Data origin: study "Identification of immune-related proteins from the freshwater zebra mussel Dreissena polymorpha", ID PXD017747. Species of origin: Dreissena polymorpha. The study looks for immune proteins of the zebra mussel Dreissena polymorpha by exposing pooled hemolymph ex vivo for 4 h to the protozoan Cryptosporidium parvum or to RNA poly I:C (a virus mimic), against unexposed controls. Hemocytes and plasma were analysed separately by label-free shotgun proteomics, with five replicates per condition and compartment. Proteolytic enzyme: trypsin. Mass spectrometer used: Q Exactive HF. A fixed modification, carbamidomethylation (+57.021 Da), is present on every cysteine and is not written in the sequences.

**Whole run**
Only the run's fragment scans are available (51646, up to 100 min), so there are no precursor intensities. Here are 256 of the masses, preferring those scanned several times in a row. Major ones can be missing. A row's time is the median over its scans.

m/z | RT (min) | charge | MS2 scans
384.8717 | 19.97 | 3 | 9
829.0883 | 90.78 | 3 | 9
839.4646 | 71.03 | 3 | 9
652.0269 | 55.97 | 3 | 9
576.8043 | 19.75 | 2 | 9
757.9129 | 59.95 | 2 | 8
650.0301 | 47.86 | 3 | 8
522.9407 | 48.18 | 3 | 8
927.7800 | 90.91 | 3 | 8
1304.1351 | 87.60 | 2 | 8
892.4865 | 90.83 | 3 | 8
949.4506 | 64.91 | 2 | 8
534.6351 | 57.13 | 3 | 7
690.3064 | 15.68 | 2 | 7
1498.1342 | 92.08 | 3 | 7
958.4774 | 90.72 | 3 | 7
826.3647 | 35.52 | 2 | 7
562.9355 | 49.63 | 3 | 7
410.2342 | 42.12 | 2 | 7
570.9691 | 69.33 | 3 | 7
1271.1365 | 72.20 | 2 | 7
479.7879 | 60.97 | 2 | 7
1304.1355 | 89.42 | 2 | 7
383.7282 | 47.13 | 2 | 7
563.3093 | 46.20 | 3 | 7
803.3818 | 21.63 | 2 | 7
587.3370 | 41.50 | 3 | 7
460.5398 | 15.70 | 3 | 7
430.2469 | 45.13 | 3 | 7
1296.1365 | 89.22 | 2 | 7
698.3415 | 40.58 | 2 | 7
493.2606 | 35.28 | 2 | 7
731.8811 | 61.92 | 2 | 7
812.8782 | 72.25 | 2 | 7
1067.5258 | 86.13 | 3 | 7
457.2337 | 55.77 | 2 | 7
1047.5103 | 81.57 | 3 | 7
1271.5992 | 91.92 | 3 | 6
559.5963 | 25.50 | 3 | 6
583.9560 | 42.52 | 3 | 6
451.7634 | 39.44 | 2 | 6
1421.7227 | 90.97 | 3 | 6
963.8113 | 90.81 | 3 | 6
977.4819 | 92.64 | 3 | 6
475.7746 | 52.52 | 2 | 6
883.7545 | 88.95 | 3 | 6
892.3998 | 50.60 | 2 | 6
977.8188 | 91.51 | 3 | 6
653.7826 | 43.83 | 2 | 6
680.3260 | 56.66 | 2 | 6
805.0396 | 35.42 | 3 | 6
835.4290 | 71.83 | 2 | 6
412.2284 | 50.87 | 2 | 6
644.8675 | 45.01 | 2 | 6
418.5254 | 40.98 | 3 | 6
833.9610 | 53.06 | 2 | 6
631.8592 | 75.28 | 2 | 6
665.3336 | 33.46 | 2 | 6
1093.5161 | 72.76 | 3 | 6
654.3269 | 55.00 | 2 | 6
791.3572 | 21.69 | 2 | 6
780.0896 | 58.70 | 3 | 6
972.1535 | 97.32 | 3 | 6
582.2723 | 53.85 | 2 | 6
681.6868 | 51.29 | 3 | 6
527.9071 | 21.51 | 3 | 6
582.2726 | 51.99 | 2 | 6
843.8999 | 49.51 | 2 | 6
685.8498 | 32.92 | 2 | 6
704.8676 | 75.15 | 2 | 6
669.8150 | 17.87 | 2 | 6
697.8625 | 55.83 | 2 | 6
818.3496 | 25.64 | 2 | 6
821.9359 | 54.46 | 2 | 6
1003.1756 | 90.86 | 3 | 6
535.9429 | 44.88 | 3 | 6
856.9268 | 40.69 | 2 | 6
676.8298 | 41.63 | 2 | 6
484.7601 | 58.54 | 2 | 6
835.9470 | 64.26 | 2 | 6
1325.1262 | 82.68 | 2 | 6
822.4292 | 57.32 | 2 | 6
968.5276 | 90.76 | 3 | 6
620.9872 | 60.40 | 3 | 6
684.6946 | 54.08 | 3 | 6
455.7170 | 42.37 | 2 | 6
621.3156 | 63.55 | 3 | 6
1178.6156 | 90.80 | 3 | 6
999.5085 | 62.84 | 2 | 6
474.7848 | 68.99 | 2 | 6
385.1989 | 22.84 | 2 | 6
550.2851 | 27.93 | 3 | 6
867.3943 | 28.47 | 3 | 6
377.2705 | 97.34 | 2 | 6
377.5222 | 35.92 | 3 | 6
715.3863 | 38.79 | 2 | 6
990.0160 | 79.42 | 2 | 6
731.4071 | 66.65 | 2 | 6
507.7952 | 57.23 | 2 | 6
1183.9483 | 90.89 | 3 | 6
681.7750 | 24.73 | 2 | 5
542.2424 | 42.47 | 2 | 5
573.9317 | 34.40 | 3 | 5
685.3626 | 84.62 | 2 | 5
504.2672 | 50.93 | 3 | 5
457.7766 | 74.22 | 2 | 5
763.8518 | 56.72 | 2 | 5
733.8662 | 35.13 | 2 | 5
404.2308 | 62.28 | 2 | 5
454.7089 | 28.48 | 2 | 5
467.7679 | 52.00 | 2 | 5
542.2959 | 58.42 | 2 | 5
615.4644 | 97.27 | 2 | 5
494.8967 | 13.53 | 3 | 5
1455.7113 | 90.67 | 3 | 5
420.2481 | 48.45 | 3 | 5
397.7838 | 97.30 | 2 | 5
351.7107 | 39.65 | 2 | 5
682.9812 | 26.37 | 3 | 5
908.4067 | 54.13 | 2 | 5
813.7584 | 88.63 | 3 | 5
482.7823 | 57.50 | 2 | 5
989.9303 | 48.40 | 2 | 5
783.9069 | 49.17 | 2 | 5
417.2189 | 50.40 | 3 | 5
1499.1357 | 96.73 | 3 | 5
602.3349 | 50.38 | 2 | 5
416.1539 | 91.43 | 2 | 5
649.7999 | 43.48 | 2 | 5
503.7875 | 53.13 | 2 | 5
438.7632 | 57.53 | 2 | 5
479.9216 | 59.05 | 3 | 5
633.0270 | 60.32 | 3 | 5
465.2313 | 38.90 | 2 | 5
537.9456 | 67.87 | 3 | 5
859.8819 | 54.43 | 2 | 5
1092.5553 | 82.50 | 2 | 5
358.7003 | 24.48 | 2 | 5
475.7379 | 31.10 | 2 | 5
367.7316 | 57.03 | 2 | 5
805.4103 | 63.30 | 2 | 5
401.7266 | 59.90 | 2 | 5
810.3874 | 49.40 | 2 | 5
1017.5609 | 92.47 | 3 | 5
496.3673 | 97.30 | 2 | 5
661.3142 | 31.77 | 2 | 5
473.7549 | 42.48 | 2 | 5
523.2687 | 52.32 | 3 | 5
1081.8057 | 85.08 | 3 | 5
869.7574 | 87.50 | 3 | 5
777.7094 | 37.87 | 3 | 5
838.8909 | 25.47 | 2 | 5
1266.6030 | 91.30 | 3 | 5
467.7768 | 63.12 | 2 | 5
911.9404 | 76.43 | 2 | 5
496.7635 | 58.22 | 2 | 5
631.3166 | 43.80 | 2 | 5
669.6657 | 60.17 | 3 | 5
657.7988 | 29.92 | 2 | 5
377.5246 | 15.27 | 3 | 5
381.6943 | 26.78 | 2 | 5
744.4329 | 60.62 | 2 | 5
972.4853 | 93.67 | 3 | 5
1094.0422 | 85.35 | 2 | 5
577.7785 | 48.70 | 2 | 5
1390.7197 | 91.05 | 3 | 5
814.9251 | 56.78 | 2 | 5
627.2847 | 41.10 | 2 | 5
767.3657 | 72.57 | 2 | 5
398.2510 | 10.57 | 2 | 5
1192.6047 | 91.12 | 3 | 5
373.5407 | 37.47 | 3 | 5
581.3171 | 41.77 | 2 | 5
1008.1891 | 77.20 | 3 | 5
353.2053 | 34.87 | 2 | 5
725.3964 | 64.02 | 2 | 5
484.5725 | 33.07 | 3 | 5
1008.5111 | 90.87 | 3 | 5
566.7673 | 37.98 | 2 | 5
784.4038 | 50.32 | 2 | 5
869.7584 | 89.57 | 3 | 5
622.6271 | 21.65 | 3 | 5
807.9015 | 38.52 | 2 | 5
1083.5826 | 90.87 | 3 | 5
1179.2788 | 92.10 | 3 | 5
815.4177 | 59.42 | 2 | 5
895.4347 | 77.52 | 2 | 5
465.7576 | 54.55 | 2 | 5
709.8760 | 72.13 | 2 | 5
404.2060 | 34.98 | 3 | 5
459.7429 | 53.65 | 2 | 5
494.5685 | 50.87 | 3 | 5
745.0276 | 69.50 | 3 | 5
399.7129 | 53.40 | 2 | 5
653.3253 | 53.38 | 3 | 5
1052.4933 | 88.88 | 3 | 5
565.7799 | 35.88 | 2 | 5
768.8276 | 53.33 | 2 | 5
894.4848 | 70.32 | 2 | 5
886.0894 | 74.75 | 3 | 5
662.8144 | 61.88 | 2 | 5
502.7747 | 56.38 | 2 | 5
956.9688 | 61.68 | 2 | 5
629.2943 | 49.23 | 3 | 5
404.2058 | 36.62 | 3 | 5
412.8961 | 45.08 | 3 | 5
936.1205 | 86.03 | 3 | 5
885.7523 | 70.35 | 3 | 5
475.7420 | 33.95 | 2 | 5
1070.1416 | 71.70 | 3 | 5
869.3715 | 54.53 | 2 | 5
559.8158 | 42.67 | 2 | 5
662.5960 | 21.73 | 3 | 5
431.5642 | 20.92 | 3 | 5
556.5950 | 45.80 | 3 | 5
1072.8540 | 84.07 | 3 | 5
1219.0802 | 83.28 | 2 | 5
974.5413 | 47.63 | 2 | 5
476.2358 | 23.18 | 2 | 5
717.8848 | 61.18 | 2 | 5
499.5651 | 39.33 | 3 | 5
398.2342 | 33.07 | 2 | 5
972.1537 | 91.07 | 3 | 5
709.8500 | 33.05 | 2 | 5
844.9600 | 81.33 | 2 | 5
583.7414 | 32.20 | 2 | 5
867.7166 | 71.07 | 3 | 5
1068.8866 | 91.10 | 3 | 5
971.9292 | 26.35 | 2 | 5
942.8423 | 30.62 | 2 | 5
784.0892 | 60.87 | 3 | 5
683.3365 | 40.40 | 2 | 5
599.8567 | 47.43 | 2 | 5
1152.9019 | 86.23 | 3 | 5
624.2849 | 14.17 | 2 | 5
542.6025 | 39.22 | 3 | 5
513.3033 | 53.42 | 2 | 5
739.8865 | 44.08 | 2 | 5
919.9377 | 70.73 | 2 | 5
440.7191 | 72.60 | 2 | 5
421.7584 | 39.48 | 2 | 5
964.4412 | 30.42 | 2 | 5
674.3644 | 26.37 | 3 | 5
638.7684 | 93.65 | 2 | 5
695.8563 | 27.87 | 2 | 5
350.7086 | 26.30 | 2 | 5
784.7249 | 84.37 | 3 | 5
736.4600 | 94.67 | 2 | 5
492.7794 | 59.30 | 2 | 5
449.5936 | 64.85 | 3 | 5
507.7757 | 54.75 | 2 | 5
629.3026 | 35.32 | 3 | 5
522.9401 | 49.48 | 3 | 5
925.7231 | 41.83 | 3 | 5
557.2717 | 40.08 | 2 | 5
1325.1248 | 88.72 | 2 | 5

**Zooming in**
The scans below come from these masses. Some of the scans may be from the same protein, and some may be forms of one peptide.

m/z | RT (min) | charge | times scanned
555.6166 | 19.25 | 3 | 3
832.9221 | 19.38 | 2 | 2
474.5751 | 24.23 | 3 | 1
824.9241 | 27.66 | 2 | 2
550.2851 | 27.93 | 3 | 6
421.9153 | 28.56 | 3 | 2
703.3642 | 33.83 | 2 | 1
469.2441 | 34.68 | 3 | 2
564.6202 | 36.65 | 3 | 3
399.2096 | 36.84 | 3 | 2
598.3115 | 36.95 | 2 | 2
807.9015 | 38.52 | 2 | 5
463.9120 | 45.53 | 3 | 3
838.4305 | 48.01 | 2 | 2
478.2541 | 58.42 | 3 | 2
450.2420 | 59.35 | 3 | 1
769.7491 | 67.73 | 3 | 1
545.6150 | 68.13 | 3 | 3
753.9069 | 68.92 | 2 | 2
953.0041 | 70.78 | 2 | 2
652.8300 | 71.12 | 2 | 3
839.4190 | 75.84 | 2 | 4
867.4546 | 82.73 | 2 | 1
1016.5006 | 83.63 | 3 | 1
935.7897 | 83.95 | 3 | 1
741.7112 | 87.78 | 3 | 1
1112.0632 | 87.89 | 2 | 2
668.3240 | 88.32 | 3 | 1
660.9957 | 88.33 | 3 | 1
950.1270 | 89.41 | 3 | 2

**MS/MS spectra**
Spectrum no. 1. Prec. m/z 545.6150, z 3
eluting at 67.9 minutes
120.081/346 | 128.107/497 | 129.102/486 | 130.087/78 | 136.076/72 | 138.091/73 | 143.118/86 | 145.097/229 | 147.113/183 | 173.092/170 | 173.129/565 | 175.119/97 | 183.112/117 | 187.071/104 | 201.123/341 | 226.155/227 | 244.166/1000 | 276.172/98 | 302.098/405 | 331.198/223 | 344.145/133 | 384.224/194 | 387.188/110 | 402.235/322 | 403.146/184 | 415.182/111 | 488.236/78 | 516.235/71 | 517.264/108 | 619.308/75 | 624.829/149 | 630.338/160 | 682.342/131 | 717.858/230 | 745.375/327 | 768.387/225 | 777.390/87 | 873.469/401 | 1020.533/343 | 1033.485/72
Fragment annotation: 120.081 -> Imm-F, 129.102 -> y_1-H2O, 130.087 -> y_1-NH3, 145.097 -> int TA-CO, 147.113 -> y_1, 173.092 -> int TA, 173.129 -> a_2, 183.112 -> b_2-H2O, 187.071 -> int AD, 201.123 -> b_2, 226.155 -> y_2-H2O, 244.166 -> y_2, 276.172 -> int FK, 302.098 -> int ADD, 331.198 -> y_3, 344.145 -> int DDL, 384.224 -> y_4-H2O, 387.188 -> b_4, 402.235 -> y_4, 403.146 -> int TADD, 415.182 -> int ADDL, 517.264 -> y_5, 624.829 -> y_11^2+, 682.342 -> y_12^2+, 717.858 -> y_13^2+, 745.375 -> y_7, 768.387 -> y_14^2+, 873.469 -> y_8, 1020.533 -> y_9
Interpretation: VTADDLFKDIDASPK
Match confidence: 99%

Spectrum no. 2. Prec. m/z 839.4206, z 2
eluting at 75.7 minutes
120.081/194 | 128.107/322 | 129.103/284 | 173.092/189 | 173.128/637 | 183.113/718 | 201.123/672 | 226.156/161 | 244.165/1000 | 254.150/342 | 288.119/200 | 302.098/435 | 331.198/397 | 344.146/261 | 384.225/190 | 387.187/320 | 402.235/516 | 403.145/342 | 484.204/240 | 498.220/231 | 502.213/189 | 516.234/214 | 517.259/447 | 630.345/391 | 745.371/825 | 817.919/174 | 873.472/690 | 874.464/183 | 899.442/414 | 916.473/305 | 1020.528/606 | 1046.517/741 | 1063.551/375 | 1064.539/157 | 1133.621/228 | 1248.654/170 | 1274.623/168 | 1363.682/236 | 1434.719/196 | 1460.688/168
Fragment annotation: none
Interpretation: no confident match

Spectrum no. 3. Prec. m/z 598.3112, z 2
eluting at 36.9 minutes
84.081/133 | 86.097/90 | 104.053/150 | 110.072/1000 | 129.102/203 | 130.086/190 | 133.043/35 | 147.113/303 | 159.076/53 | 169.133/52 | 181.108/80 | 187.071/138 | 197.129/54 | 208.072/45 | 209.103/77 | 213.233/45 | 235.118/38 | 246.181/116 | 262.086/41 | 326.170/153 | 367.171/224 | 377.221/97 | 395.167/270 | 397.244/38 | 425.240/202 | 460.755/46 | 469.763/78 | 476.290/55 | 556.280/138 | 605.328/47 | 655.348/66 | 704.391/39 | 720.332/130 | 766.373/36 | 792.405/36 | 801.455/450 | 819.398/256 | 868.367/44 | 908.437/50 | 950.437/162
Fragment annotation: 84.081 -> Imm-K-NH3, 104.053 -> Imm-M, 110.072 -> Imm-H, 129.102 -> y_1-H2O, 130.086 -> y_1-NH3, 147.113 -> y_1, 159.076 -> a_2, 169.133 -> int PV-CO, 181.108 -> int AH-CO, 187.071 -> b_2, 197.129 -> int PV, 209.103 -> int AH, 235.118 -> int HP, 246.181 -> y_2, 326.170 -> int PVE, 367.171 -> a_4, 377.221 -> y_3, 395.167 -> b_4, 425.240 -> int PVEV, 460.755 -> y_8-H2O^2+, 469.763 -> y_8^2+, 476.290 -> y_4, 556.280 -> int PVEVM, 605.328 -> y_5, 655.348 -> int PVEVMV, 720.332 -> b_7, 801.455 -> y_7, 819.398 -> b_8, 950.437 -> b_9
Interpretation: DAAHPVEVMVK
Match confidence: 99%

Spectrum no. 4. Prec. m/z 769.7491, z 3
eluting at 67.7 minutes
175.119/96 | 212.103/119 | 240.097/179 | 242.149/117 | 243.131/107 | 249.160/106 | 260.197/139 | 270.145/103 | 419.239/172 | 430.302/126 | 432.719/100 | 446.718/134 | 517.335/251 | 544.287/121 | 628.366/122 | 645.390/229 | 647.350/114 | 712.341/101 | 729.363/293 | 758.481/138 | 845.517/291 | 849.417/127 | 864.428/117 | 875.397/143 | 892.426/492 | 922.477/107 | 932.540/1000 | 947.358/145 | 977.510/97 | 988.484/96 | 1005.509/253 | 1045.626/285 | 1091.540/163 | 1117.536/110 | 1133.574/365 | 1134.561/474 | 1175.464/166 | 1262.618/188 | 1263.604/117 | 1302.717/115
Fragment annotation: 242.149 -> int QI, 260.197 -> y_2, 430.302 -> y_4, 446.718 -> b_7^2+, 517.335 -> y_5, 544.287 -> b_4, 628.366 -> y_6-NH3, 645.390 -> y_6, 712.341 -> b_6-NH3, 729.363 -> b_6, 758.481 -> y_7, 845.517 -> y_8, 864.428 -> a_7, 875.397 -> b_7-NH3, 892.426 -> b_7, 932.540 -> y_9, 977.510 -> a_8, 988.484 -> b_8-NH3, 1005.509 -> b_8, 1045.626 -> y_10, 1117.536 -> b_9-NH3, 1134.561 -> b_9, 1262.618 -> b_10, 1302.717 -> y_12
Interpretation: TRK(carb)DGQYLEQISSIQSGIIK
Match confidence: 90%

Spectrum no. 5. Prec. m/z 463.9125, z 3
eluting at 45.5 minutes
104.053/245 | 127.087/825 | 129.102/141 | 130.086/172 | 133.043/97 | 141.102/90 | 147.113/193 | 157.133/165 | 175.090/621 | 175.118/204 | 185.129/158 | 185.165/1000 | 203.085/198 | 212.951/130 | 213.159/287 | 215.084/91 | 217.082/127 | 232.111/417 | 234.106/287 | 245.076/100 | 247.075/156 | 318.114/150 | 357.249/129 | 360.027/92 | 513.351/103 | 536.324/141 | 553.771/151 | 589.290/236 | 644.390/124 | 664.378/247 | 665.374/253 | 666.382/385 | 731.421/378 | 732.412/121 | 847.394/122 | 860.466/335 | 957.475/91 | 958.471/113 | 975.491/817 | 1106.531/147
Fragment annotation: 104.053 -> Imm-M, 129.102 -> y_1-H2O, 130.086 -> y_1-NH3, 147.113 -> y_1, 157.133 -> int LA-CO, 175.090 -> int AM-CO, 185.129 -> int LA, 185.165 -> a_2, 203.085 -> int AM, 213.159 -> b_2, 217.082 -> int ES, 245.076 -> int DE, 247.075 -> int MD, 318.114 -> int AMD, 357.249 -> y_3, 513.351 -> y_4, 553.771 -> y_9^2+, 589.290 -> y_10^2+, 644.390 -> y_5, 731.421 -> y_6, 860.466 -> y_7, 957.475 -> y_8-H2O, 958.471 -> y_8-NH3, 975.491 -> y_8, 1106.531 -> y_9
Interpretation: VLAMDESMRPIK
Match confidence: 99%

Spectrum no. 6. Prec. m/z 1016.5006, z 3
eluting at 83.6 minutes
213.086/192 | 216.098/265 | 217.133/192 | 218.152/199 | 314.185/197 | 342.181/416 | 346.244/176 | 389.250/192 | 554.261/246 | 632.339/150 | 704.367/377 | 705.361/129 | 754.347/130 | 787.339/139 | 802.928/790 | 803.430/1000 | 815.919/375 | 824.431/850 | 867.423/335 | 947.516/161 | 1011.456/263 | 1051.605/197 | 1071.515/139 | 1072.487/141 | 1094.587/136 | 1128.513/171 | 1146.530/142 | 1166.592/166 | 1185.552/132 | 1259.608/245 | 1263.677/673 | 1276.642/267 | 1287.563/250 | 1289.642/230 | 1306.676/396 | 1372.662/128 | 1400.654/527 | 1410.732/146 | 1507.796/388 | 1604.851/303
Fragment annotation: none
Interpretation: unknown

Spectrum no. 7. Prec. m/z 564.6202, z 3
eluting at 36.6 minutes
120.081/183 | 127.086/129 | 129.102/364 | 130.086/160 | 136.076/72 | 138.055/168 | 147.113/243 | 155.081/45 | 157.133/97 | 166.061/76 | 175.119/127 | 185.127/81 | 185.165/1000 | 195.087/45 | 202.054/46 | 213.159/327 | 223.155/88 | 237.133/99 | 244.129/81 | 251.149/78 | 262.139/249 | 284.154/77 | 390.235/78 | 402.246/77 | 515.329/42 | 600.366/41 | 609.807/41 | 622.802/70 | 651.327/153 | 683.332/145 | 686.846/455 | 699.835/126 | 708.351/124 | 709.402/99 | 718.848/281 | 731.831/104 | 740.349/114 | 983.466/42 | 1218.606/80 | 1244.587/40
Fragment annotation: none
Interpretation: no confident match

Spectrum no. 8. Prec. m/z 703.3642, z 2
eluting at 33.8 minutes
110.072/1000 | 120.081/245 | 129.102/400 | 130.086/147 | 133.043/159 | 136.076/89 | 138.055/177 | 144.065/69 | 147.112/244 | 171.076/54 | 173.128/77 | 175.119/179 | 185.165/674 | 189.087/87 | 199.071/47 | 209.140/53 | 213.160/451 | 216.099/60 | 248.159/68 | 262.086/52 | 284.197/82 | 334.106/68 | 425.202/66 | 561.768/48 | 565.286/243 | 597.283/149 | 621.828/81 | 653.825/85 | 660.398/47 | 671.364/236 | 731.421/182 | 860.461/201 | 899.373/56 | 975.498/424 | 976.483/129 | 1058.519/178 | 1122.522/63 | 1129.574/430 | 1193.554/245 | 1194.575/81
Relative to scan 5, the neutral mass is about 16.00 Da heavier. Recurring here: that scan's b_2, y_1, y_6, y_7 and y_8. Shifted by that mass, divided by the ion's charge: scan 5's y_9 to 1122.522, y_9^2+ to 561.768, y_10^2+ to 597.283.
Fragment annotation: 129.102 -> y_1-H2O, 130.086 -> y_1-NH3, 147.112 -> y_1, 185.165 -> a_2, 213.160 -> b_2, 284.197 -> b_3, 334.106 -> int AM(ox)D, 561.768 -> y_9^2+, 565.286 -> y_10-CH4SO^2+, 597.283 -> y_10^2+, 621.828 -> y_11-CH4SO^2+, 653.825 -> y_11^2+, 671.364 -> parent-CH4SO^2+, 731.421 -> y_6, 860.461 -> y_7, 975.498 -> y_8, 1122.522 -> y_9, 1193.554 -> y_10
Interpretation: VLAM(ox)DESMRPIK
Match confidence: 99%

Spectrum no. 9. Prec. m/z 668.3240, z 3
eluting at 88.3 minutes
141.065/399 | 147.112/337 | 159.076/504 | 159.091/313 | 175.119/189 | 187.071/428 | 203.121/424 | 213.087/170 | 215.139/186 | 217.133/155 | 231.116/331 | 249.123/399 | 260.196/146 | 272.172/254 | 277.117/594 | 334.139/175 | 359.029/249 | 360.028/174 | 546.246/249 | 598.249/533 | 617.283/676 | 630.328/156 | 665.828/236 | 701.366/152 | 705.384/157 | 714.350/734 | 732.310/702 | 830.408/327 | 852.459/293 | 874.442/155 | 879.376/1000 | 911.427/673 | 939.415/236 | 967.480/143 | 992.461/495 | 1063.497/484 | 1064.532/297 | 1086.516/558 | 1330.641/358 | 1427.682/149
Fragment annotation: none
Interpretation: no confident match

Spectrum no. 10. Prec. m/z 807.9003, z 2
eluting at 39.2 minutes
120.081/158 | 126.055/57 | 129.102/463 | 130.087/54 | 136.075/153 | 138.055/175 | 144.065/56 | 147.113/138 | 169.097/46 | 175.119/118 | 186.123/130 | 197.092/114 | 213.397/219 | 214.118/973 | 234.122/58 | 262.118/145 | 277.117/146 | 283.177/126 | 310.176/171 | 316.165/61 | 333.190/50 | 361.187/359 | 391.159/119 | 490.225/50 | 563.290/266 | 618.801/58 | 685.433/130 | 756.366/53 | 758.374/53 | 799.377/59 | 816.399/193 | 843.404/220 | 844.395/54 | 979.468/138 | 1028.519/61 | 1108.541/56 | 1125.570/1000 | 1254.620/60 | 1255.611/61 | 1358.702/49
Fragment annotation: 120.081 -> Imm-F, 129.102 -> y_1-H2O, 130.087 -> y_1-NH3, 136.075 -> Imm-Y, 147.113 -> y_1, 186.123 -> a_2, 197.092 -> b_2-NH3, 214.118 -> b_2, 234.122 -> int NF-CO, 262.118 -> int NF, 277.117 -> int FE, 283.177 -> int PGK, 310.176 -> y_2, 333.190 -> a_3, 361.187 -> b_3, 391.159 -> int NFE, 490.225 -> b_4, 563.290 -> y_10^2+, 618.801 -> y_11-H2O^2+, 756.366 -> y_6, 758.374 -> y_13^2+, 799.377 -> parent-NH3^2+, 843.404 -> y_7, 1028.519 -> y_9, 1108.541 -> y_10-NH3, 1125.570 -> y_10, 1254.620 -> y_11
Interpretation: VNFEPGKSQNGFYK
Match confidence: 99%

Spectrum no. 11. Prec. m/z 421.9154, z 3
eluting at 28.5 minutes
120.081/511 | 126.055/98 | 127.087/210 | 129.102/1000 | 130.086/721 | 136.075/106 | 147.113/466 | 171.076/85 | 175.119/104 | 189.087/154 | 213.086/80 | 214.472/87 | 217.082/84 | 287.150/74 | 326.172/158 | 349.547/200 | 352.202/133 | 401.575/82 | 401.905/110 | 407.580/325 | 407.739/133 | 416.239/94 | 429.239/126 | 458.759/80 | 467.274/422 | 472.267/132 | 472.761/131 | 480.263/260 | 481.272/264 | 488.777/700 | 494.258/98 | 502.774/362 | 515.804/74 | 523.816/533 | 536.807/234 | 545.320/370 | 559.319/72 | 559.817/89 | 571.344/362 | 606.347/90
Fragment annotation: 120.081 -> Imm-F, 129.102 -> y_1-H2O, 130.086 -> y_1-NH3, 147.113 -> y_1, 287.150 -> b_2-NH3, 416.239 -> parent-NH3^3+, 429.239 -> b_6^2+, 472.267 -> y_7-NH3^2+, 494.258 -> b_7-NH3^2+, 502.774 -> b_7^2+, 559.319 -> b_8^2+, 559.817 -> b_8^2+ iso1
Interpretation: FRERPK(carb)FIK
Match confidence: 40%

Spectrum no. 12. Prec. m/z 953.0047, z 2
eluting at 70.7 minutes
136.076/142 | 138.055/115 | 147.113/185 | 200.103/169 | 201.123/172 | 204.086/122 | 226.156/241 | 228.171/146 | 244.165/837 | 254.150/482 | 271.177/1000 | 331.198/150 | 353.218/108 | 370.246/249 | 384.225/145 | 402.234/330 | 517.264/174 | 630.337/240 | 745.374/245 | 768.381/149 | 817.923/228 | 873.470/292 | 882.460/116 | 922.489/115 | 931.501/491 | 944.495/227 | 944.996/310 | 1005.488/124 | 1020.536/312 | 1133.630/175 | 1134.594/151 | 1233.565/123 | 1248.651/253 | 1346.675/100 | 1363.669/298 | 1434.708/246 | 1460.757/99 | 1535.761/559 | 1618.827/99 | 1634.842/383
Compared with scan 1, this peptide measures about 270.17 Da heavier. The peaks in common include scan 1's y_2, y_3, y_4, y_5, y_7, y_8, y_9 and y_14^2+.
Fragment annotation: 147.113 -> y_1, 201.123 -> int VT, 226.156 -> y_2-H2O, 244.165 -> y_2, 254.150 -> b_2-NH3, 271.177 -> b_2, 331.198 -> y_3, 353.218 -> b_3-NH3, 370.246 -> b_3, 384.225 -> y_4-H2O, 402.234 -> y_4, 517.264 -> y_5, 630.337 -> y_6, 745.374 -> y_7, 768.381 -> y_14^2+, 817.923 -> y_15^2+, 873.470 -> y_8, 944.495 -> parent-NH3^2+, 944.996 -> parent-NH3^2+ iso1, 1020.536 -> y_9, 1133.630 -> y_10, 1248.651 -> y_11, 1363.669 -> y_12, 1434.708 -> y_13, 1535.761 -> y_14, 1634.842 -> y_15
Interpretation: VK(carb)VTADDLFKDIDASPK
Match confidence: 85%
Other contenders: (carb)-VKVTADDLFKDIDASPK 5%

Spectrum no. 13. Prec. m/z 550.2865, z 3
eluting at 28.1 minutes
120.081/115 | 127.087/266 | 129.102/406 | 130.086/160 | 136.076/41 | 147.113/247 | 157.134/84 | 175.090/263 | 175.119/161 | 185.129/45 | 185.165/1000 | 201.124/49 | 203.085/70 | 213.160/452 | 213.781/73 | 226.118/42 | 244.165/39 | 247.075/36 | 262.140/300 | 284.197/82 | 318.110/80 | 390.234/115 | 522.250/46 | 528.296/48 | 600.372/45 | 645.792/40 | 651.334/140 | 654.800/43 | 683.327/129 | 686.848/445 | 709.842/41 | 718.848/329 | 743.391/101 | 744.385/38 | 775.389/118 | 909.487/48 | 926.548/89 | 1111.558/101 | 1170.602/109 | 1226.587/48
Compared with scan 8, the neutral mass is about 243.12 Da heavier. The peaks in common include scan 8's b_2, b_3 and y_1. Moved by the same mass, divided by the ion's charge: scan 8's y_9^2+ to 683.327 (y_11^2+ here), y_10^2+ to 718.848 (y_12^2+ here), y_11^2+ to 775.389 (y_13^2+ here).
Fragment annotation: 129.102 -> y_1-H2O, 130.086 -> y_1-NH3, 147.113 -> y_1, 157.134 -> int LA-CO, 175.090 -> int AM-CO, 185.129 -> int LA, 185.165 -> a_2, 203.085 -> int AM, 213.160 -> b_2, 247.075 -> int MD, 262.140 -> y_2, 284.197 -> b_3, 318.110 -> int AMD, 390.234 -> y_3, 600.372 -> y_5, 651.334 -> y_11-CH4SO^2+, 683.327 -> y_11^2+, 686.848 -> y_12-CH4SO^2+, 709.842 -> y_12-H2O^2+, 718.848 -> y_12^2+, 743.391 -> y_13-CH4SO^2+, 775.389 -> y_13^2+, 926.548 -> y_8-CH4SO
Interpretation: VLAMDESM(ox)RPIKDK
Match confidence: 60%
Other contenders: VLAM(ox)DESMRPIKDK 40%

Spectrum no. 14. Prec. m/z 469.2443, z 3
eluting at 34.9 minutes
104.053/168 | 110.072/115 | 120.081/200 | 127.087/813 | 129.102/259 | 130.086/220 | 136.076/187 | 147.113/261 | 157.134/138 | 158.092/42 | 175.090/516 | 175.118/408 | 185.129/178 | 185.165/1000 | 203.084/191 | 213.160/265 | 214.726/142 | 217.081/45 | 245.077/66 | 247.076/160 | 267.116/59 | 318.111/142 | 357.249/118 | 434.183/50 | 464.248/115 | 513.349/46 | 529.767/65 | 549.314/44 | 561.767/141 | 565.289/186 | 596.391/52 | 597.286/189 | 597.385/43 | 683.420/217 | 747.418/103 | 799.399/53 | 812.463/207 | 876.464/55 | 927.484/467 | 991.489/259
The same neutral mass as scan 8, in a different charge state. A modification may sit on another residue here, which would move the fragments between the two sites. Shared peaks include scan 8's b_2, y_1, y_9^2+ and y_10^2+.
Fragment annotation: 104.053 -> Imm-M, 129.102 -> y_1-H2O, 130.086 -> y_1-NH3, 147.113 -> y_1, 185.165 -> a_2, 213.160 -> b_2, 318.111 -> int AMD, 357.249 -> y_3, 513.349 -> y_4, 529.767 -> y_9-CH4SO^2+, 561.767 -> y_9^2+, 565.289 -> y_10-CH4SO^2+, 596.391 -> y_5-CH4SO, 597.286 -> y_10^2+, 683.420 -> y_6-CH4SO, 747.418 -> y_6, 812.463 -> y_7-CH4SO, 876.464 -> y_7, 927.484 -> y_8-CH4SO, 991.489 -> y_8
Interpretation: VLAMDESM(ox)RPIK
Match confidence: 99%

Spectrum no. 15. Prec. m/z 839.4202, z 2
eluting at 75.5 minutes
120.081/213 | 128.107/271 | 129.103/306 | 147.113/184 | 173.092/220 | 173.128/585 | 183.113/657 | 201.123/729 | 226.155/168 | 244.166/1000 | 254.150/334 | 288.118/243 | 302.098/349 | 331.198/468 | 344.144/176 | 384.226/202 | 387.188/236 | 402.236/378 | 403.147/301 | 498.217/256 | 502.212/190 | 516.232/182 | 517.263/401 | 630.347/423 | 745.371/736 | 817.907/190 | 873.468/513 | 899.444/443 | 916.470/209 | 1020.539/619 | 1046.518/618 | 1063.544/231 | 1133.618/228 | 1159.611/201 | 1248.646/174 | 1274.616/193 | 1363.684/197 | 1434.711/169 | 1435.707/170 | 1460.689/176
Compared with scan 1, this peptide measures about 43.00 Da heavier. Recurring here: scan 1's b_2, b_4, y_1, y_2, y_3, y_4, y_5 and y_7. Shifted by that mass: scan 1's y_8 to 916.470, y_9 to 1063.544.
Fragment annotation: 120.081 -> Imm-F, 129.103 -> y_1-H2O, 147.113 -> y_1, 173.092 -> int TA, 173.128 -> a_2, 183.113 -> b_2-H2O, 201.123 -> b_2, 226.155 -> y_2-H2O, 244.166 -> y_2, 254.150 -> b_3-H2O, 288.118 -> int TAD, 302.098 -> int ADD, 331.198 -> y_3, 344.144 -> int DDL, 384.226 -> y_4-H2O, 387.188 -> b_4, 402.236 -> y_4, 403.147 -> int TADD, 502.212 -> b_5, 517.263 -> y_5, 630.347 -> y_6, 745.371 -> y_7, 899.444 -> y_8-NH3, 916.470 -> y_8, 1046.518 -> y_9-NH3, 1063.544 -> y_9, 1159.611 -> y_10-NH3, 1274.616 -> y_11-NH3, 1460.689 -> y_13-NH3
Interpretation: VTADDLFK(carb)DIDASPK
Match confidence: 90%

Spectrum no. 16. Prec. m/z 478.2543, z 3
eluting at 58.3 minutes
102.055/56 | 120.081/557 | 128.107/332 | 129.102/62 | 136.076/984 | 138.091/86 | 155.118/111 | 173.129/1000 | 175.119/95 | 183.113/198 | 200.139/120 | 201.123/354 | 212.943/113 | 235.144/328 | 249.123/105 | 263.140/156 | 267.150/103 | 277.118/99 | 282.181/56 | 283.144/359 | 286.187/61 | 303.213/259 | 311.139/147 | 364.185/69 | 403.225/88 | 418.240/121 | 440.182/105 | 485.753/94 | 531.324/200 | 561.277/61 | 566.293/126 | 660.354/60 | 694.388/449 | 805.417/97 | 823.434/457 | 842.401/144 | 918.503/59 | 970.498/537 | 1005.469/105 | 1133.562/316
Fragment annotation: 102.055 -> Imm-E, 120.081 -> Imm-F, 129.102 -> y_1-H2O, 136.076 -> Imm-Y, 173.129 -> a_2, 183.113 -> b_2-H2O, 201.123 -> b_2, 235.144 -> int VY-CO, 249.123 -> int FE-CO, 263.140 -> int VY, 277.118 -> int FE, 282.181 -> b_3-H2O, 283.144 -> int YF-CO, 286.187 -> y_2-NH3, 303.213 -> y_2, 311.139 -> int YF, 364.185 -> int TVY, 418.240 -> y_3, 440.182 -> int YFE, 485.753 -> y_7^2+, 531.324 -> y_4, 694.388 -> y_5, 805.417 -> y_6-H2O, 823.434 -> y_6, 970.498 -> y_7, 1133.562 -> y_8
Interpretation: VTVYFEYLDRK
Match confidence: 99%

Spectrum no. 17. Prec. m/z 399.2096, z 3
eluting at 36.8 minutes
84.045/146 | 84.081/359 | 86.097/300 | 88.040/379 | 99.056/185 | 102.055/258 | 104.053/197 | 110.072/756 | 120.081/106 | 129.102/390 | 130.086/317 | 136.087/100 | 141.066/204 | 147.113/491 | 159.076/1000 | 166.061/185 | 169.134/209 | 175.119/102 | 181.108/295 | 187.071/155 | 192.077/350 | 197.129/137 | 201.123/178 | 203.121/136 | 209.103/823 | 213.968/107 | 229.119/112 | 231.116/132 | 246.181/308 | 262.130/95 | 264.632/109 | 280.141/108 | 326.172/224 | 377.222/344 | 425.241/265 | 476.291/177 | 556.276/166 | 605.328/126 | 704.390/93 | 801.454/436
Same neutral mass as scan 3, in a different charge state and at about the same time. Recurring here: that scan's b_2, y_1, y_2, y_3, y_4, y_5 and y_7.
Fragment annotation: 84.045 -> Imm-E-H2O, 84.081 -> Imm-K-NH3, 88.040 -> a_1, 102.055 -> Imm-E, 104.053 -> Imm-M, 110.072 -> Imm-H, 129.102 -> y_1-H2O, 130.086 -> y_1-NH3, 147.113 -> y_1, 159.076 -> a_2, 169.134 -> int PV-CO, 181.108 -> int AH-CO, 187.071 -> b_2, 197.129 -> int PV, 201.123 -> int VE-CO, 203.121 -> int VM-CO, 209.103 -> int AH, 229.119 -> int VE, 231.116 -> int VM, 246.181 -> y_2, 280.141 -> int AAH, 326.172 -> int PVE, 377.222 -> y_3, 425.241 -> int PVEV, 476.291 -> y_4, 556.276 -> int PVEVM, 605.328 -> y_5, 704.390 -> y_6, 801.454 -> y_7
Interpretation: DAAHPVEVMVK
Match confidence: 99%

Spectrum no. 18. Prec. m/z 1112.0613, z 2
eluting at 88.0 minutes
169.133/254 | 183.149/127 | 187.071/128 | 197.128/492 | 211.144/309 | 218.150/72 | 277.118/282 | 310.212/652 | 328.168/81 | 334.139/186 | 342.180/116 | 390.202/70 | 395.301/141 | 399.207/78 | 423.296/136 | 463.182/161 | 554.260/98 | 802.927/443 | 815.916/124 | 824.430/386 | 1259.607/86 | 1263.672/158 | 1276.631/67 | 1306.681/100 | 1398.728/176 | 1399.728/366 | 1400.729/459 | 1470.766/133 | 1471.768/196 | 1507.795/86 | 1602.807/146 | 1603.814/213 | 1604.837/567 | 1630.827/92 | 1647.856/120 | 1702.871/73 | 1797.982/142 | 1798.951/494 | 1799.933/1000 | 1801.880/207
Fragment annotation: none
Interpretation: no confident match

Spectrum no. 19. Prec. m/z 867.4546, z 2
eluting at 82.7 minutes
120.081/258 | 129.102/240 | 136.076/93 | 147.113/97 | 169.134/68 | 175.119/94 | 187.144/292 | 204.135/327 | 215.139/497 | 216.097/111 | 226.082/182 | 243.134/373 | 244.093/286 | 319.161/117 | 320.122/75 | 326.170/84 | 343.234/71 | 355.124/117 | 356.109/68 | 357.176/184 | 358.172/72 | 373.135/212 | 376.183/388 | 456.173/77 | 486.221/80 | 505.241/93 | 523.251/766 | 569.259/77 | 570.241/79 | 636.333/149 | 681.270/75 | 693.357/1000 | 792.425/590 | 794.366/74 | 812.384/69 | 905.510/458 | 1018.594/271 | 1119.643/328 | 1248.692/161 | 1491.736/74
Fragment annotation: 120.081 -> Imm-F, 129.102 -> y_1-H2O, 147.113 -> y_1, 204.135 -> y_2, 215.139 -> a_2, 216.097 -> int EN-CO, 226.082 -> int EN-H2O, 243.134 -> b_2, 244.093 -> int EN, 319.161 -> y_3, 320.122 -> int FGD, 355.124 -> int ENE-H2O, 357.176 -> b_3, 358.172 -> y_4-H2O, 373.135 -> int ENE, 376.183 -> y_4, 486.221 -> b_4, 505.241 -> y_5-H2O, 523.251 -> y_5, 636.333 -> y_6, 693.357 -> y_7, 792.425 -> y_8, 905.510 -> y_9, 1018.594 -> y_10, 1119.643 -> y_11, 1248.692 -> y_12
Interpretation: LENEETLLVGIFGDGK
Match confidence: 99%

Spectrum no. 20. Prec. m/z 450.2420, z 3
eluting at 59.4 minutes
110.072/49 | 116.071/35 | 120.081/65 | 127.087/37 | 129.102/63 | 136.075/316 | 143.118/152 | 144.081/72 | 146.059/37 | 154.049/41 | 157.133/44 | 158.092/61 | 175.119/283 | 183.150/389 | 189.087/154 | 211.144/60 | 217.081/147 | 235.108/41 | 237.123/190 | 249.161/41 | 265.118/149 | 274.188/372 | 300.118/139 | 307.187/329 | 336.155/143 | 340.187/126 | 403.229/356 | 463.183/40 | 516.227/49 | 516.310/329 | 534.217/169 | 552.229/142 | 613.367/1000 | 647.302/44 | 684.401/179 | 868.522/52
Fragment annotation: 136.075 -> Imm-Y, 158.092 -> y_1-NH3, 175.119 -> y_1, 183.150 -> int PI-CO, 189.087 -> a_2, 211.144 -> int PI, 217.081 -> b_2, 235.108 -> int YA, 237.123 -> int TY-CO, 265.118 -> int TY, 274.188 -> y_2, 300.118 -> b_3-H2O, 307.187 -> y_5^2+, 336.155 -> int TYA, 340.187 -> int PIE, 403.229 -> y_3, 463.183 -> b_4-H2O, 516.310 -> y_4, 534.217 -> b_5-H2O, 552.229 -> b_5, 613.367 -> y_5, 647.302 -> b_6-H2O, 684.401 -> y_6, 868.522 -> y_8
Interpretation: SETYAIAPIEVR
Match confidence: 99%

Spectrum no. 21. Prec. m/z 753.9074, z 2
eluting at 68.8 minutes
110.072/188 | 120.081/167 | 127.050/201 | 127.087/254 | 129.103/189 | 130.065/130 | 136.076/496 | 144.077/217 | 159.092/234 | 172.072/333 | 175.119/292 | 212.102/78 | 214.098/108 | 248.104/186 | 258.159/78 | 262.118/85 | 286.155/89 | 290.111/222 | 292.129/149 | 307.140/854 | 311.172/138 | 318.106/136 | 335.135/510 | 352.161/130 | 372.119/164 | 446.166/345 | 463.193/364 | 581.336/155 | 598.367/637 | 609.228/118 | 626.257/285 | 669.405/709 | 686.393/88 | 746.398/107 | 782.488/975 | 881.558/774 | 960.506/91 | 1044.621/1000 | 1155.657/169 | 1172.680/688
Fragment annotation: 136.076 -> Imm-Y, 144.077 -> a_2, 172.072 -> b_2, 175.119 -> y_1, 212.102 -> int PN, 292.129 -> int YQ, 307.140 -> a_3, 311.172 -> int PNV, 318.106 -> b_3-NH3, 335.135 -> b_3, 446.166 -> b_4-NH3, 463.193 -> b_4, 581.336 -> y_5-NH3, 598.367 -> y_5, 609.228 -> b_5-NH3, 626.257 -> b_5, 669.405 -> y_6, 782.488 -> y_7, 881.558 -> y_8, 1044.621 -> y_9, 1155.657 -> y_10-NH3, 1172.680 -> y_10
Interpretation: GNYQYVLAPNVIR
Match confidence: 99%

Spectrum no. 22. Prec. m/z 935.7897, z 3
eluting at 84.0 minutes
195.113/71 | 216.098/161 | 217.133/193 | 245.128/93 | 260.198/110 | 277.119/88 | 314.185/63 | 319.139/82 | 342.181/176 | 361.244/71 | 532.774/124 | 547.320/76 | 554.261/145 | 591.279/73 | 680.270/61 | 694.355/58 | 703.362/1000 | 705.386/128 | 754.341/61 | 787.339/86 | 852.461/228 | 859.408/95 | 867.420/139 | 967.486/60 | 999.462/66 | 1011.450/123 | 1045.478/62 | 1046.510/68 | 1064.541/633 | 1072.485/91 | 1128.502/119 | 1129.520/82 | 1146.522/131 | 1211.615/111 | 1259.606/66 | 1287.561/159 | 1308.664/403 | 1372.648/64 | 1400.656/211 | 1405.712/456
Fragment annotation: 195.113 -> int PP, 216.098 -> b_2, 217.133 -> int PF-CO, 245.128 -> int PF, 260.198 -> y_2, 277.119 -> int EF, 319.139 -> int NGF, 342.181 -> int PPF, 361.244 -> y_3, 532.774 -> y_9^2+, 547.320 -> y_4, 554.261 -> int PPFPD, 680.270 -> b_6-NH3, 694.355 -> y_12-H2O^2+, 703.362 -> y_12^2+, 705.386 -> y_6, 852.461 -> y_7, 967.486 -> y_8, 1011.450 -> b_9, 1064.541 -> y_9, 1211.615 -> y_10, 1287.561 -> b_11, 1308.664 -> y_11, 1372.648 -> a_12, 1400.656 -> b_12, 1405.712 -> y_12
Interpretation: SQNGFYKGEFELPPFPDFGTWTIK
Match confidence: 99%

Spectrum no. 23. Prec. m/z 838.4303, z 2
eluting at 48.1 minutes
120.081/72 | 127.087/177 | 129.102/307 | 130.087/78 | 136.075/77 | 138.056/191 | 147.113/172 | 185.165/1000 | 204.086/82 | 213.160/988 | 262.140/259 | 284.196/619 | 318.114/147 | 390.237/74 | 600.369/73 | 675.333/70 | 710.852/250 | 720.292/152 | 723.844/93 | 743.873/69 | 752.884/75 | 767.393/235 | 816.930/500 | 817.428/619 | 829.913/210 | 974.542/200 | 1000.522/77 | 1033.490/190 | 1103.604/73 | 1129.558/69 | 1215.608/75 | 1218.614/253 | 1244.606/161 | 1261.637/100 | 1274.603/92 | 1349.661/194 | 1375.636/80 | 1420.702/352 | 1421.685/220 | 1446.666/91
Fragment annotation: none
Interpretation: no reliable match

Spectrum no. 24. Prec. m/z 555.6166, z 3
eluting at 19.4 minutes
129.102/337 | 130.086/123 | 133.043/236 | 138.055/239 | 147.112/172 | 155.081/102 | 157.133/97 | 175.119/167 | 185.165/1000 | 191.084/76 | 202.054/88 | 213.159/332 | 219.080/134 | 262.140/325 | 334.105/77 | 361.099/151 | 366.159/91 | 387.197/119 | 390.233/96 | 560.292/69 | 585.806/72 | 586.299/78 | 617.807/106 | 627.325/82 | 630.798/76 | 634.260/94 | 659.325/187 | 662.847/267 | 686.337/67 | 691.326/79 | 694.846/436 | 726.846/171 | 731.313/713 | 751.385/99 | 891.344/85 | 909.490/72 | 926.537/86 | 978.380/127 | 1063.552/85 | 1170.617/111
Relative to scan 8, the neutral mass is about 259.11 Da heavier. Recurring here: scan 8's b_2 and y_1. Moved by the same mass, divided by the ion's charge: scan 8's y_9^2+ to 691.326 (y_11^2+ here), y_10^2+ to 726.846 (y_12^2+ here).
Fragment annotation: 129.102 -> y_1-H2O, 130.086 -> y_1-NH3, 147.112 -> y_1, 185.165 -> a_2, 213.159 -> b_2, 262.140 -> y_2, 334.105 -> int AM(ox)D, 390.233 -> y_3, 560.292 -> y_9^2+, 585.806 -> y_10-CH4SO^2+, 617.807 -> y_10^2+, 659.325 -> y_11-CH4SO^2+, 691.326 -> y_11^2+, 694.846 -> y_12-CH4SO^2+, 726.846 -> y_12^2+, 926.537 -> y_8-CH4SO, 1170.617 -> y_10-CH4SO
Interpretation: VLAM(ox)DESM(ox)RPIKDK
Match confidence: 99%

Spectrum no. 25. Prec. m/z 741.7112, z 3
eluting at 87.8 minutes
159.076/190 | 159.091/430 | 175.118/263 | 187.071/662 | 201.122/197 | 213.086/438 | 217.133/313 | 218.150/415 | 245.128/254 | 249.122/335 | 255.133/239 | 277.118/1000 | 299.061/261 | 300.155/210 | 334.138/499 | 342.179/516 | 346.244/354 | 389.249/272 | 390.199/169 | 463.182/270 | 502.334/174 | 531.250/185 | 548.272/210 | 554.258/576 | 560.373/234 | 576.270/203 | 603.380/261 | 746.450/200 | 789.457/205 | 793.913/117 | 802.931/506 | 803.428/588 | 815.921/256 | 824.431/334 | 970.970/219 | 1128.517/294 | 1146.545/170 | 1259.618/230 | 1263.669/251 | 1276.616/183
Fragment annotation: 159.076 -> a_2, 159.091 -> Imm-W, 187.071 -> b_2, 201.122 -> y_2-NH3, 218.150 -> y_2, 334.138 -> b_3, 342.179 -> int PPF, 389.249 -> y_3, 390.199 -> int FEL, 463.182 -> b_4, 502.334 -> y_4, 548.272 -> a_5, 554.258 -> int PPFPD, 576.270 -> b_5, 603.380 -> y_5, 789.457 -> y_6, 815.921 -> y_14-NH3^2+, 824.431 -> y_14^2+
Interpretation: GEFELPPFPDFGTWTIK(carb)AK
Match confidence: 80%

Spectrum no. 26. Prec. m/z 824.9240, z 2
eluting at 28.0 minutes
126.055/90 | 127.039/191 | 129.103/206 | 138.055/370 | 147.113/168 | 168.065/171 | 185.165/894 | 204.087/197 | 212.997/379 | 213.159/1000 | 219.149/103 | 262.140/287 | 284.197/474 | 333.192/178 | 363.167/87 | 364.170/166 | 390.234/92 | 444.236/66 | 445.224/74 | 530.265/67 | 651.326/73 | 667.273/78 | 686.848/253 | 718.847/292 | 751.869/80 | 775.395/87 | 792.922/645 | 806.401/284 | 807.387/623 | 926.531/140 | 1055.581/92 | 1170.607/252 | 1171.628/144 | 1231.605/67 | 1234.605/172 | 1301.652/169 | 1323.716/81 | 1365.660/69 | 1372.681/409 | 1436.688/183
Compared with scan 24, this peptide measures about 15.99 Da lighter. Recurring here: scan 24's b_2, y_1, y_2 and y_3. Shifted by that mass, divided by the ion's charge: scan 24's y_12^2+ to 718.847.
Fragment annotation: 129.103 -> y_1-H2O, 147.113 -> y_1, 185.165 -> a_2, 213.159 -> b_2, 262.140 -> y_2, 284.197 -> b_3, 390.234 -> y_3, 530.265 -> b_5, 686.848 -> y_12-CH4SO^2+, 718.847 -> y_12^2+, 751.869 -> b_13^2+, 775.395 -> y_13^2+, 792.922 -> parent-CH4SO^2+, 1055.581 -> y_9-CH4SO, 1170.607 -> y_10-CH4SO, 1234.605 -> y_10, 1301.652 -> y_11-CH4SO, 1323.716 -> b_12-CH4SO, 1365.660 -> y_11, 1372.681 -> y_12-CH4SO, 1436.688 -> y_12
Interpretation: VLAMDESM(ox)RPIKDK
Match confidence: 99%

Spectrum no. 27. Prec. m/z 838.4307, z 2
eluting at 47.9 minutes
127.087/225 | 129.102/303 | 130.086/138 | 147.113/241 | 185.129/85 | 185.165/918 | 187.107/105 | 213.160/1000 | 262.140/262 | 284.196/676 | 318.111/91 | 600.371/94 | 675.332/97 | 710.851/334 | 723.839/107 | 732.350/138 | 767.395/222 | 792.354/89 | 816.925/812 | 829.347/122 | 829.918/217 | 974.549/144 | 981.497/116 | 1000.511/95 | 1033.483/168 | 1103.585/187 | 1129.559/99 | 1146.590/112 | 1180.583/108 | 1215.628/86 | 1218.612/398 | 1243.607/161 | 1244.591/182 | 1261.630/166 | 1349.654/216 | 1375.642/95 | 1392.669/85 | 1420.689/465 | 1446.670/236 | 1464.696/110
Fragment annotation: 129.102 -> y_1-H2O, 130.086 -> y_1-NH3, 147.113 -> y_1, 262.140 -> y_2, 318.111 -> int AMD, 600.371 -> y_5, 675.332 -> y_11^2+, 710.851 -> y_12^2+, 767.395 -> y_13^2+, 829.918 -> parent-NH3^2+, 974.549 -> y_8, 1103.585 -> y_9, 1218.612 -> y_10, 1349.654 -> y_11, 1420.689 -> y_12
Interpretation: (carb)-VLAMDESMRPIKDK
Match confidence: 45%
Other contenders: VLAMDESMRPIK(carb)DK 20%

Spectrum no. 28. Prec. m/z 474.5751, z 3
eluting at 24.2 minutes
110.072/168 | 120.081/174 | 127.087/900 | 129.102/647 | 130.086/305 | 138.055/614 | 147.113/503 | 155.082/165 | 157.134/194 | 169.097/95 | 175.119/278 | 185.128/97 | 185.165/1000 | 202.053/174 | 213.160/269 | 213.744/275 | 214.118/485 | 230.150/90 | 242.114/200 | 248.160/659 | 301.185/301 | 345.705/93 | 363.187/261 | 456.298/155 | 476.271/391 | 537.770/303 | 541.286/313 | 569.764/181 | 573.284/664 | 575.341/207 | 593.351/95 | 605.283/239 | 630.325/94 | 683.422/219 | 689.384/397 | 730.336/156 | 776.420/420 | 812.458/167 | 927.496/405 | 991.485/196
Compared with scan 8, this peptide measures about 15.99 Da heavier. The peaks in common include that scan's b_2 and y_1. Moved by the same mass, divided by the ion's charge: that scan's y_8 to 991.485, y_9^2+ to 569.764, y_10^2+ to 605.283.
Fragment annotation: 129.102 -> y_1-H2O, 130.086 -> y_1-NH3, 147.113 -> y_1, 185.165 -> a_2, 213.160 -> b_2, 569.764 -> y_9^2+, 573.284 -> y_10-CH4SO^2+, 605.283 -> y_10^2+, 683.422 -> y_6-CH4SO, 812.458 -> y_7-CH4SO, 991.485 -> y_8
Interpretation: VLAM(ox)DESM(ox)RPIK
Match confidence: 90%

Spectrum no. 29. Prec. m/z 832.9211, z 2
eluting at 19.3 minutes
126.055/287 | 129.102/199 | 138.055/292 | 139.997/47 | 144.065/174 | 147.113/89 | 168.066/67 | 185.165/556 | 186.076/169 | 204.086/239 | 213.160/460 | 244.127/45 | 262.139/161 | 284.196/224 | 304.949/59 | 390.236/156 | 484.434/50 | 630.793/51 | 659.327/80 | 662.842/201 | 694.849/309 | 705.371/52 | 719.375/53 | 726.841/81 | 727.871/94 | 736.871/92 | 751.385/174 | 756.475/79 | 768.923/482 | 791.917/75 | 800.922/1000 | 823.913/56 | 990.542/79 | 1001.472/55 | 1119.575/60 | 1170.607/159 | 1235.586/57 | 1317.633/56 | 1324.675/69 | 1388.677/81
Same neutral mass as scan 24, in a different charge state and at about the same time. The peaks in common include that scan's b_2, y_1, y_2, y_3 and y_12^2+.
Fragment annotation: 129.102 -> y_1-H2O, 147.113 -> y_1, 185.165 -> a_2, 213.160 -> b_2, 244.127 -> y_2-H2O, 262.139 -> y_2, 284.196 -> b_3, 390.236 -> y_3, 694.849 -> y_12-CH4SO^2+, 726.841 -> y_12^2+, 756.475 -> y_6, 800.922 -> parent-CH4SO^2+, 823.913 -> parent-H2O^2+, 990.542 -> y_8, 1001.472 -> b_9-CH4SO, 1119.575 -> y_9, 1170.607 -> y_10-CH4SO, 1388.677 -> y_12-CH4SO
Interpretation: VLAM(ox)DESM(ox)RPIKDK
Match confidence: 99%

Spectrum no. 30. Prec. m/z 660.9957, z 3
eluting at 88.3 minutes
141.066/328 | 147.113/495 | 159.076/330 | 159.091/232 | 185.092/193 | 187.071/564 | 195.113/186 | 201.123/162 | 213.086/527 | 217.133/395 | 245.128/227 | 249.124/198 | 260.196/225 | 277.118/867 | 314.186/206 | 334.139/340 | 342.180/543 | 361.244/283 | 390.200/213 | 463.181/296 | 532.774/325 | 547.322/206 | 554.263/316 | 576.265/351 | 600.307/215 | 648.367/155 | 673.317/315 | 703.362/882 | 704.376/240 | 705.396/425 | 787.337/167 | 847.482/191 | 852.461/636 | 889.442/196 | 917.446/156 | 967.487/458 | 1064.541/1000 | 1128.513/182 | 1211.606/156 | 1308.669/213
Relative to scan 22, the neutral mass is about 824.38 Da lighter. Recurring here: scan 22's y_6, y_7, y_8, y_9, y_9^2+, y_10, y_11 and y_12^2+. Moved by the same mass: scan 22's b_9 to 187.071 (b_2 here), b_11 to 463.181 (b_4 here), b_12 to 576.265 (b_5 here).
Fragment annotation: 147.113 -> y_1, 159.076 -> a_2, 159.091 -> Imm-W, 185.092 -> int PD-CO, 187.071 -> b_2, 195.113 -> int PP, 213.086 -> int PD, 217.133 -> int PF-CO, 245.128 -> int PF, 249.124 -> int EF-CO, 260.196 -> y_2, 277.118 -> int EF, 334.139 -> b_3, 342.180 -> int PPF, 361.244 -> y_3, 390.200 -> int FEL, 463.181 -> b_4, 532.774 -> y_9^2+, 547.322 -> y_4, 554.263 -> int PPFPD, 576.265 -> b_5, 648.367 -> y_5, 673.317 -> b_6, 703.362 -> y_12^2+, 705.396 -> y_6, 852.461 -> y_7, 889.442 -> y_15-NH3^2+, 917.446 -> b_8, 967.487 -> y_8, 1064.541 -> y_9, 1211.606 -> y_10, 1308.669 -> y_11
Interpretation: GEFELPPFPDFGTWTIK
Match confidence: 99%

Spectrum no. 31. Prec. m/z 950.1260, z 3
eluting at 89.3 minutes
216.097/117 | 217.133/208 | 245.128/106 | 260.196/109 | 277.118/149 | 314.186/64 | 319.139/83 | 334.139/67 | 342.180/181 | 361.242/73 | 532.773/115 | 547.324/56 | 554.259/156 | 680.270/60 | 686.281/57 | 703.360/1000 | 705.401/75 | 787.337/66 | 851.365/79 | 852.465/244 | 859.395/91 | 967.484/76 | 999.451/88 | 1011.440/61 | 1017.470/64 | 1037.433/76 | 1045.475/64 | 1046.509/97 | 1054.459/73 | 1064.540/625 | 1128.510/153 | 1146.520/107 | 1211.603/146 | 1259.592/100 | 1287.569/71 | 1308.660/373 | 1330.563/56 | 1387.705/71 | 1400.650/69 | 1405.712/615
Relative to scan 22, the neutral mass is about 43.01 Da heavier. Shared peaks include scan 22's y_7, y_8, y_9, y_9^2+, y_10, y_11, y_12 and y_12^2+. Moved by the same mass: that scan's b_9 to 1054.459, b_11 to 1330.563.
Fragment annotation: 216.097 -> b_2, 217.133 -> int PF-CO, 245.128 -> int PF, 260.196 -> y_2, 277.118 -> int EF, 319.139 -> int NGF, 334.139 -> int GEF, 342.180 -> int PPF, 361.242 -> y_3, 532.773 -> y_9^2+, 547.324 -> y_4, 554.259 -> int PPFPD, 680.270 -> b_6-NH3, 703.360 -> y_12^2+, 851.365 -> b_7-NH3, 852.465 -> y_7, 967.484 -> y_8, 1037.433 -> b_9-NH3, 1054.459 -> b_9, 1064.540 -> y_9, 1211.603 -> y_10, 1308.660 -> y_11, 1330.563 -> b_11, 1387.705 -> y_12-H2O, 1405.712 -> y_12
Interpretation: SQNGFYK(carb)GEFELPPFPDFGTWTIK
Match confidence: 90%

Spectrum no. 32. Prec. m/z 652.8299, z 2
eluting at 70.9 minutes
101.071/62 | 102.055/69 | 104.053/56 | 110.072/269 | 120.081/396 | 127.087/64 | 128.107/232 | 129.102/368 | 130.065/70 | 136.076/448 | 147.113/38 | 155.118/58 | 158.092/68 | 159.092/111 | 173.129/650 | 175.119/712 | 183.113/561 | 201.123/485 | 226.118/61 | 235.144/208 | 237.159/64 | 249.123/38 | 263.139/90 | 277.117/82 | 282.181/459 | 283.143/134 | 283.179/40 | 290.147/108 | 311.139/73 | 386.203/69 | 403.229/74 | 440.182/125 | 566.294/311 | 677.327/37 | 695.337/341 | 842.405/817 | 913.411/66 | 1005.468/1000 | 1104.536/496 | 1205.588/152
Relative to scan 16, the neutral mass is about 128.10 Da lighter. Shared peaks include scan 16's b_2. Moved by the same mass: that scan's y_2 to 175.119 (y_1 here), y_3 to 290.147 (y_2 here), y_4 to 403.229 (y_3 here), y_5 to 566.294 (y_4 here), y_6 to 695.337 (y_5 here).
Fragment annotation: 102.055 -> Imm-E, 120.081 -> Imm-F, 136.076 -> Imm-Y, 158.092 -> y_1-NH3, 173.129 -> a_2, 175.119 -> y_1, 183.113 -> b_2-H2O, 201.123 -> b_2, 235.144 -> int VY-CO, 249.123 -> int FE-CO, 263.139 -> int VY, 277.117 -> int FE, 282.181 -> b_3-H2O, 283.143 -> int YF-CO, 290.147 -> y_2, 311.139 -> int YF, 386.203 -> y_3-NH3, 403.229 -> y_3, 440.182 -> int YFE, 566.294 -> y_4, 677.327 -> y_5-H2O, 695.337 -> y_5, 842.405 -> y_6, 1005.468 -> y_7, 1104.536 -> y_8, 1205.588 -> y_9
Interpretation: VTVYFEYLDR
Match confidence: 99%

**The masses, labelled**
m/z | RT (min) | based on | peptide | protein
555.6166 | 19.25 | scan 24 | VLAM(ox)DESM(ox)RPIKDK | Uncharacterized protein (A0A9D4I8P9)
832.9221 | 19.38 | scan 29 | VLAM(ox)DESM(ox)RPIKDK | Uncharacterized protein (A0A9D4I8P9)
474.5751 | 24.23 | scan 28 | VLAM(ox)DESM(ox)RPIK | Uncharacterized protein (A0A9D4I8P9)
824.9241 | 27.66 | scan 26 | VLAMDESM(ox)RPIKDK | Uncharacterized protein (A0A9D4I8P9)
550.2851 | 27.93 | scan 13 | VLAMDESM(ox)RPIKDK (site uncertain) | Uncharacterized protein (A0A9D4I8P9)
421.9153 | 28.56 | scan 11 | FRERPK(carb)FIK (only a guess) | Uncharacterized protein (A0A9D4I8P9), if the peptide is right
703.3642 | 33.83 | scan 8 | VLAM(ox)DESMRPIK | Uncharacterized protein (A0A9D4I8P9)
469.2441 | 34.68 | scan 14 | VLAMDESM(ox)RPIK | Uncharacterized protein (A0A9D4I8P9)
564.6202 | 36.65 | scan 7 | not assigned | -
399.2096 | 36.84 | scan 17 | DAAHPVEVMVK | a variant or close relative of Uncharacterized protein (A0A9D4I8P9)
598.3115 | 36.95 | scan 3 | DAAHPVEVMVK | a variant or close relative of Uncharacterized protein (A0A9D4I8P9)
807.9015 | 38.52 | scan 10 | VNFEPGKSQNGFYK | Uncharacterized protein (A0A9D4I8P9)
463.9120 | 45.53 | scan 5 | VLAMDESMRPIK | Uncharacterized protein (A0A9D4I8P9)
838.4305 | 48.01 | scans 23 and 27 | (carb)-VLAMDESMRPIKDK (only a guess) | Uncharacterized protein (A0A9D4I8P9), if the peptide is right
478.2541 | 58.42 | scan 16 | VTVYFEYLDRK | Uncharacterized protein (A0A9D4I8P9)
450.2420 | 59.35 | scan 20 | SETYAIAPIEVR | Uncharacterized protein (A0A9D4I8P9)
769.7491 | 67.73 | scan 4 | TRK(carb)DGQYLEQISSIQSGIIK | Uncharacterized protein (A0A9D4I8P9)
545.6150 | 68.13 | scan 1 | VTADDLFKDIDASPK | Uncharacterized protein (A0A9D4I8P9)
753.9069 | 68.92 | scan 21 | GNYQYVLAPNVIR | Uncharacterized protein (A0A9D4I8P9)
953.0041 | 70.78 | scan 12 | VK(carb)VTADDLFKDIDASPK (site uncertain) | Uncharacterized protein (A0A9D4I8P9)
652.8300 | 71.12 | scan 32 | VTVYFEYLDR | Uncharacterized protein (A0A9D4I8P9)
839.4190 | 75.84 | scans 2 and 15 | VTADDLFK(carb)DIDASPK | Uncharacterized protein (A0A9D4I8P9)
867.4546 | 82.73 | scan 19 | LENEETLLVGIFGDGK | a variant or close relative of Uncharacterized protein (A0A9D4I8P9)
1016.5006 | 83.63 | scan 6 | not assigned | -
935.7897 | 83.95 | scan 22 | SQNGFYKGEFELPPFPDFGTWTIK | Uncharacterized protein (A0A9D4I8P9)
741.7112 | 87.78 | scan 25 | GEFELPPFPDFGTWTIK(carb)AK (uncertain) | Uncharacterized protein (A0A9D4I8P9), if the peptide is right
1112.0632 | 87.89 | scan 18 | not assigned | -
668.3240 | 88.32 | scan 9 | not assigned | -
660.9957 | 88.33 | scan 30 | GEFELPPFPDFGTWTIK | Uncharacterized protein (A0A9D4I8P9)
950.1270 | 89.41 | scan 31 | SQNGFYK(carb)GEFELPPFPDFGTWTIK | Uncharacterized protein (A0A9D4I8P9)

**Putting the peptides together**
- Scans 1, 3, 4, 5, 8, 10, 12, 13, 14, 15, 16, 17, 19, 20, 21, 22, 24, 26, 28, 29, 30, 31 and 32: 14 peptides of Uncharacterized protein (DPMN_187041, A0A9D4I8P9) or of its close relatives. Scans 11, 25 and 27 may belong here too.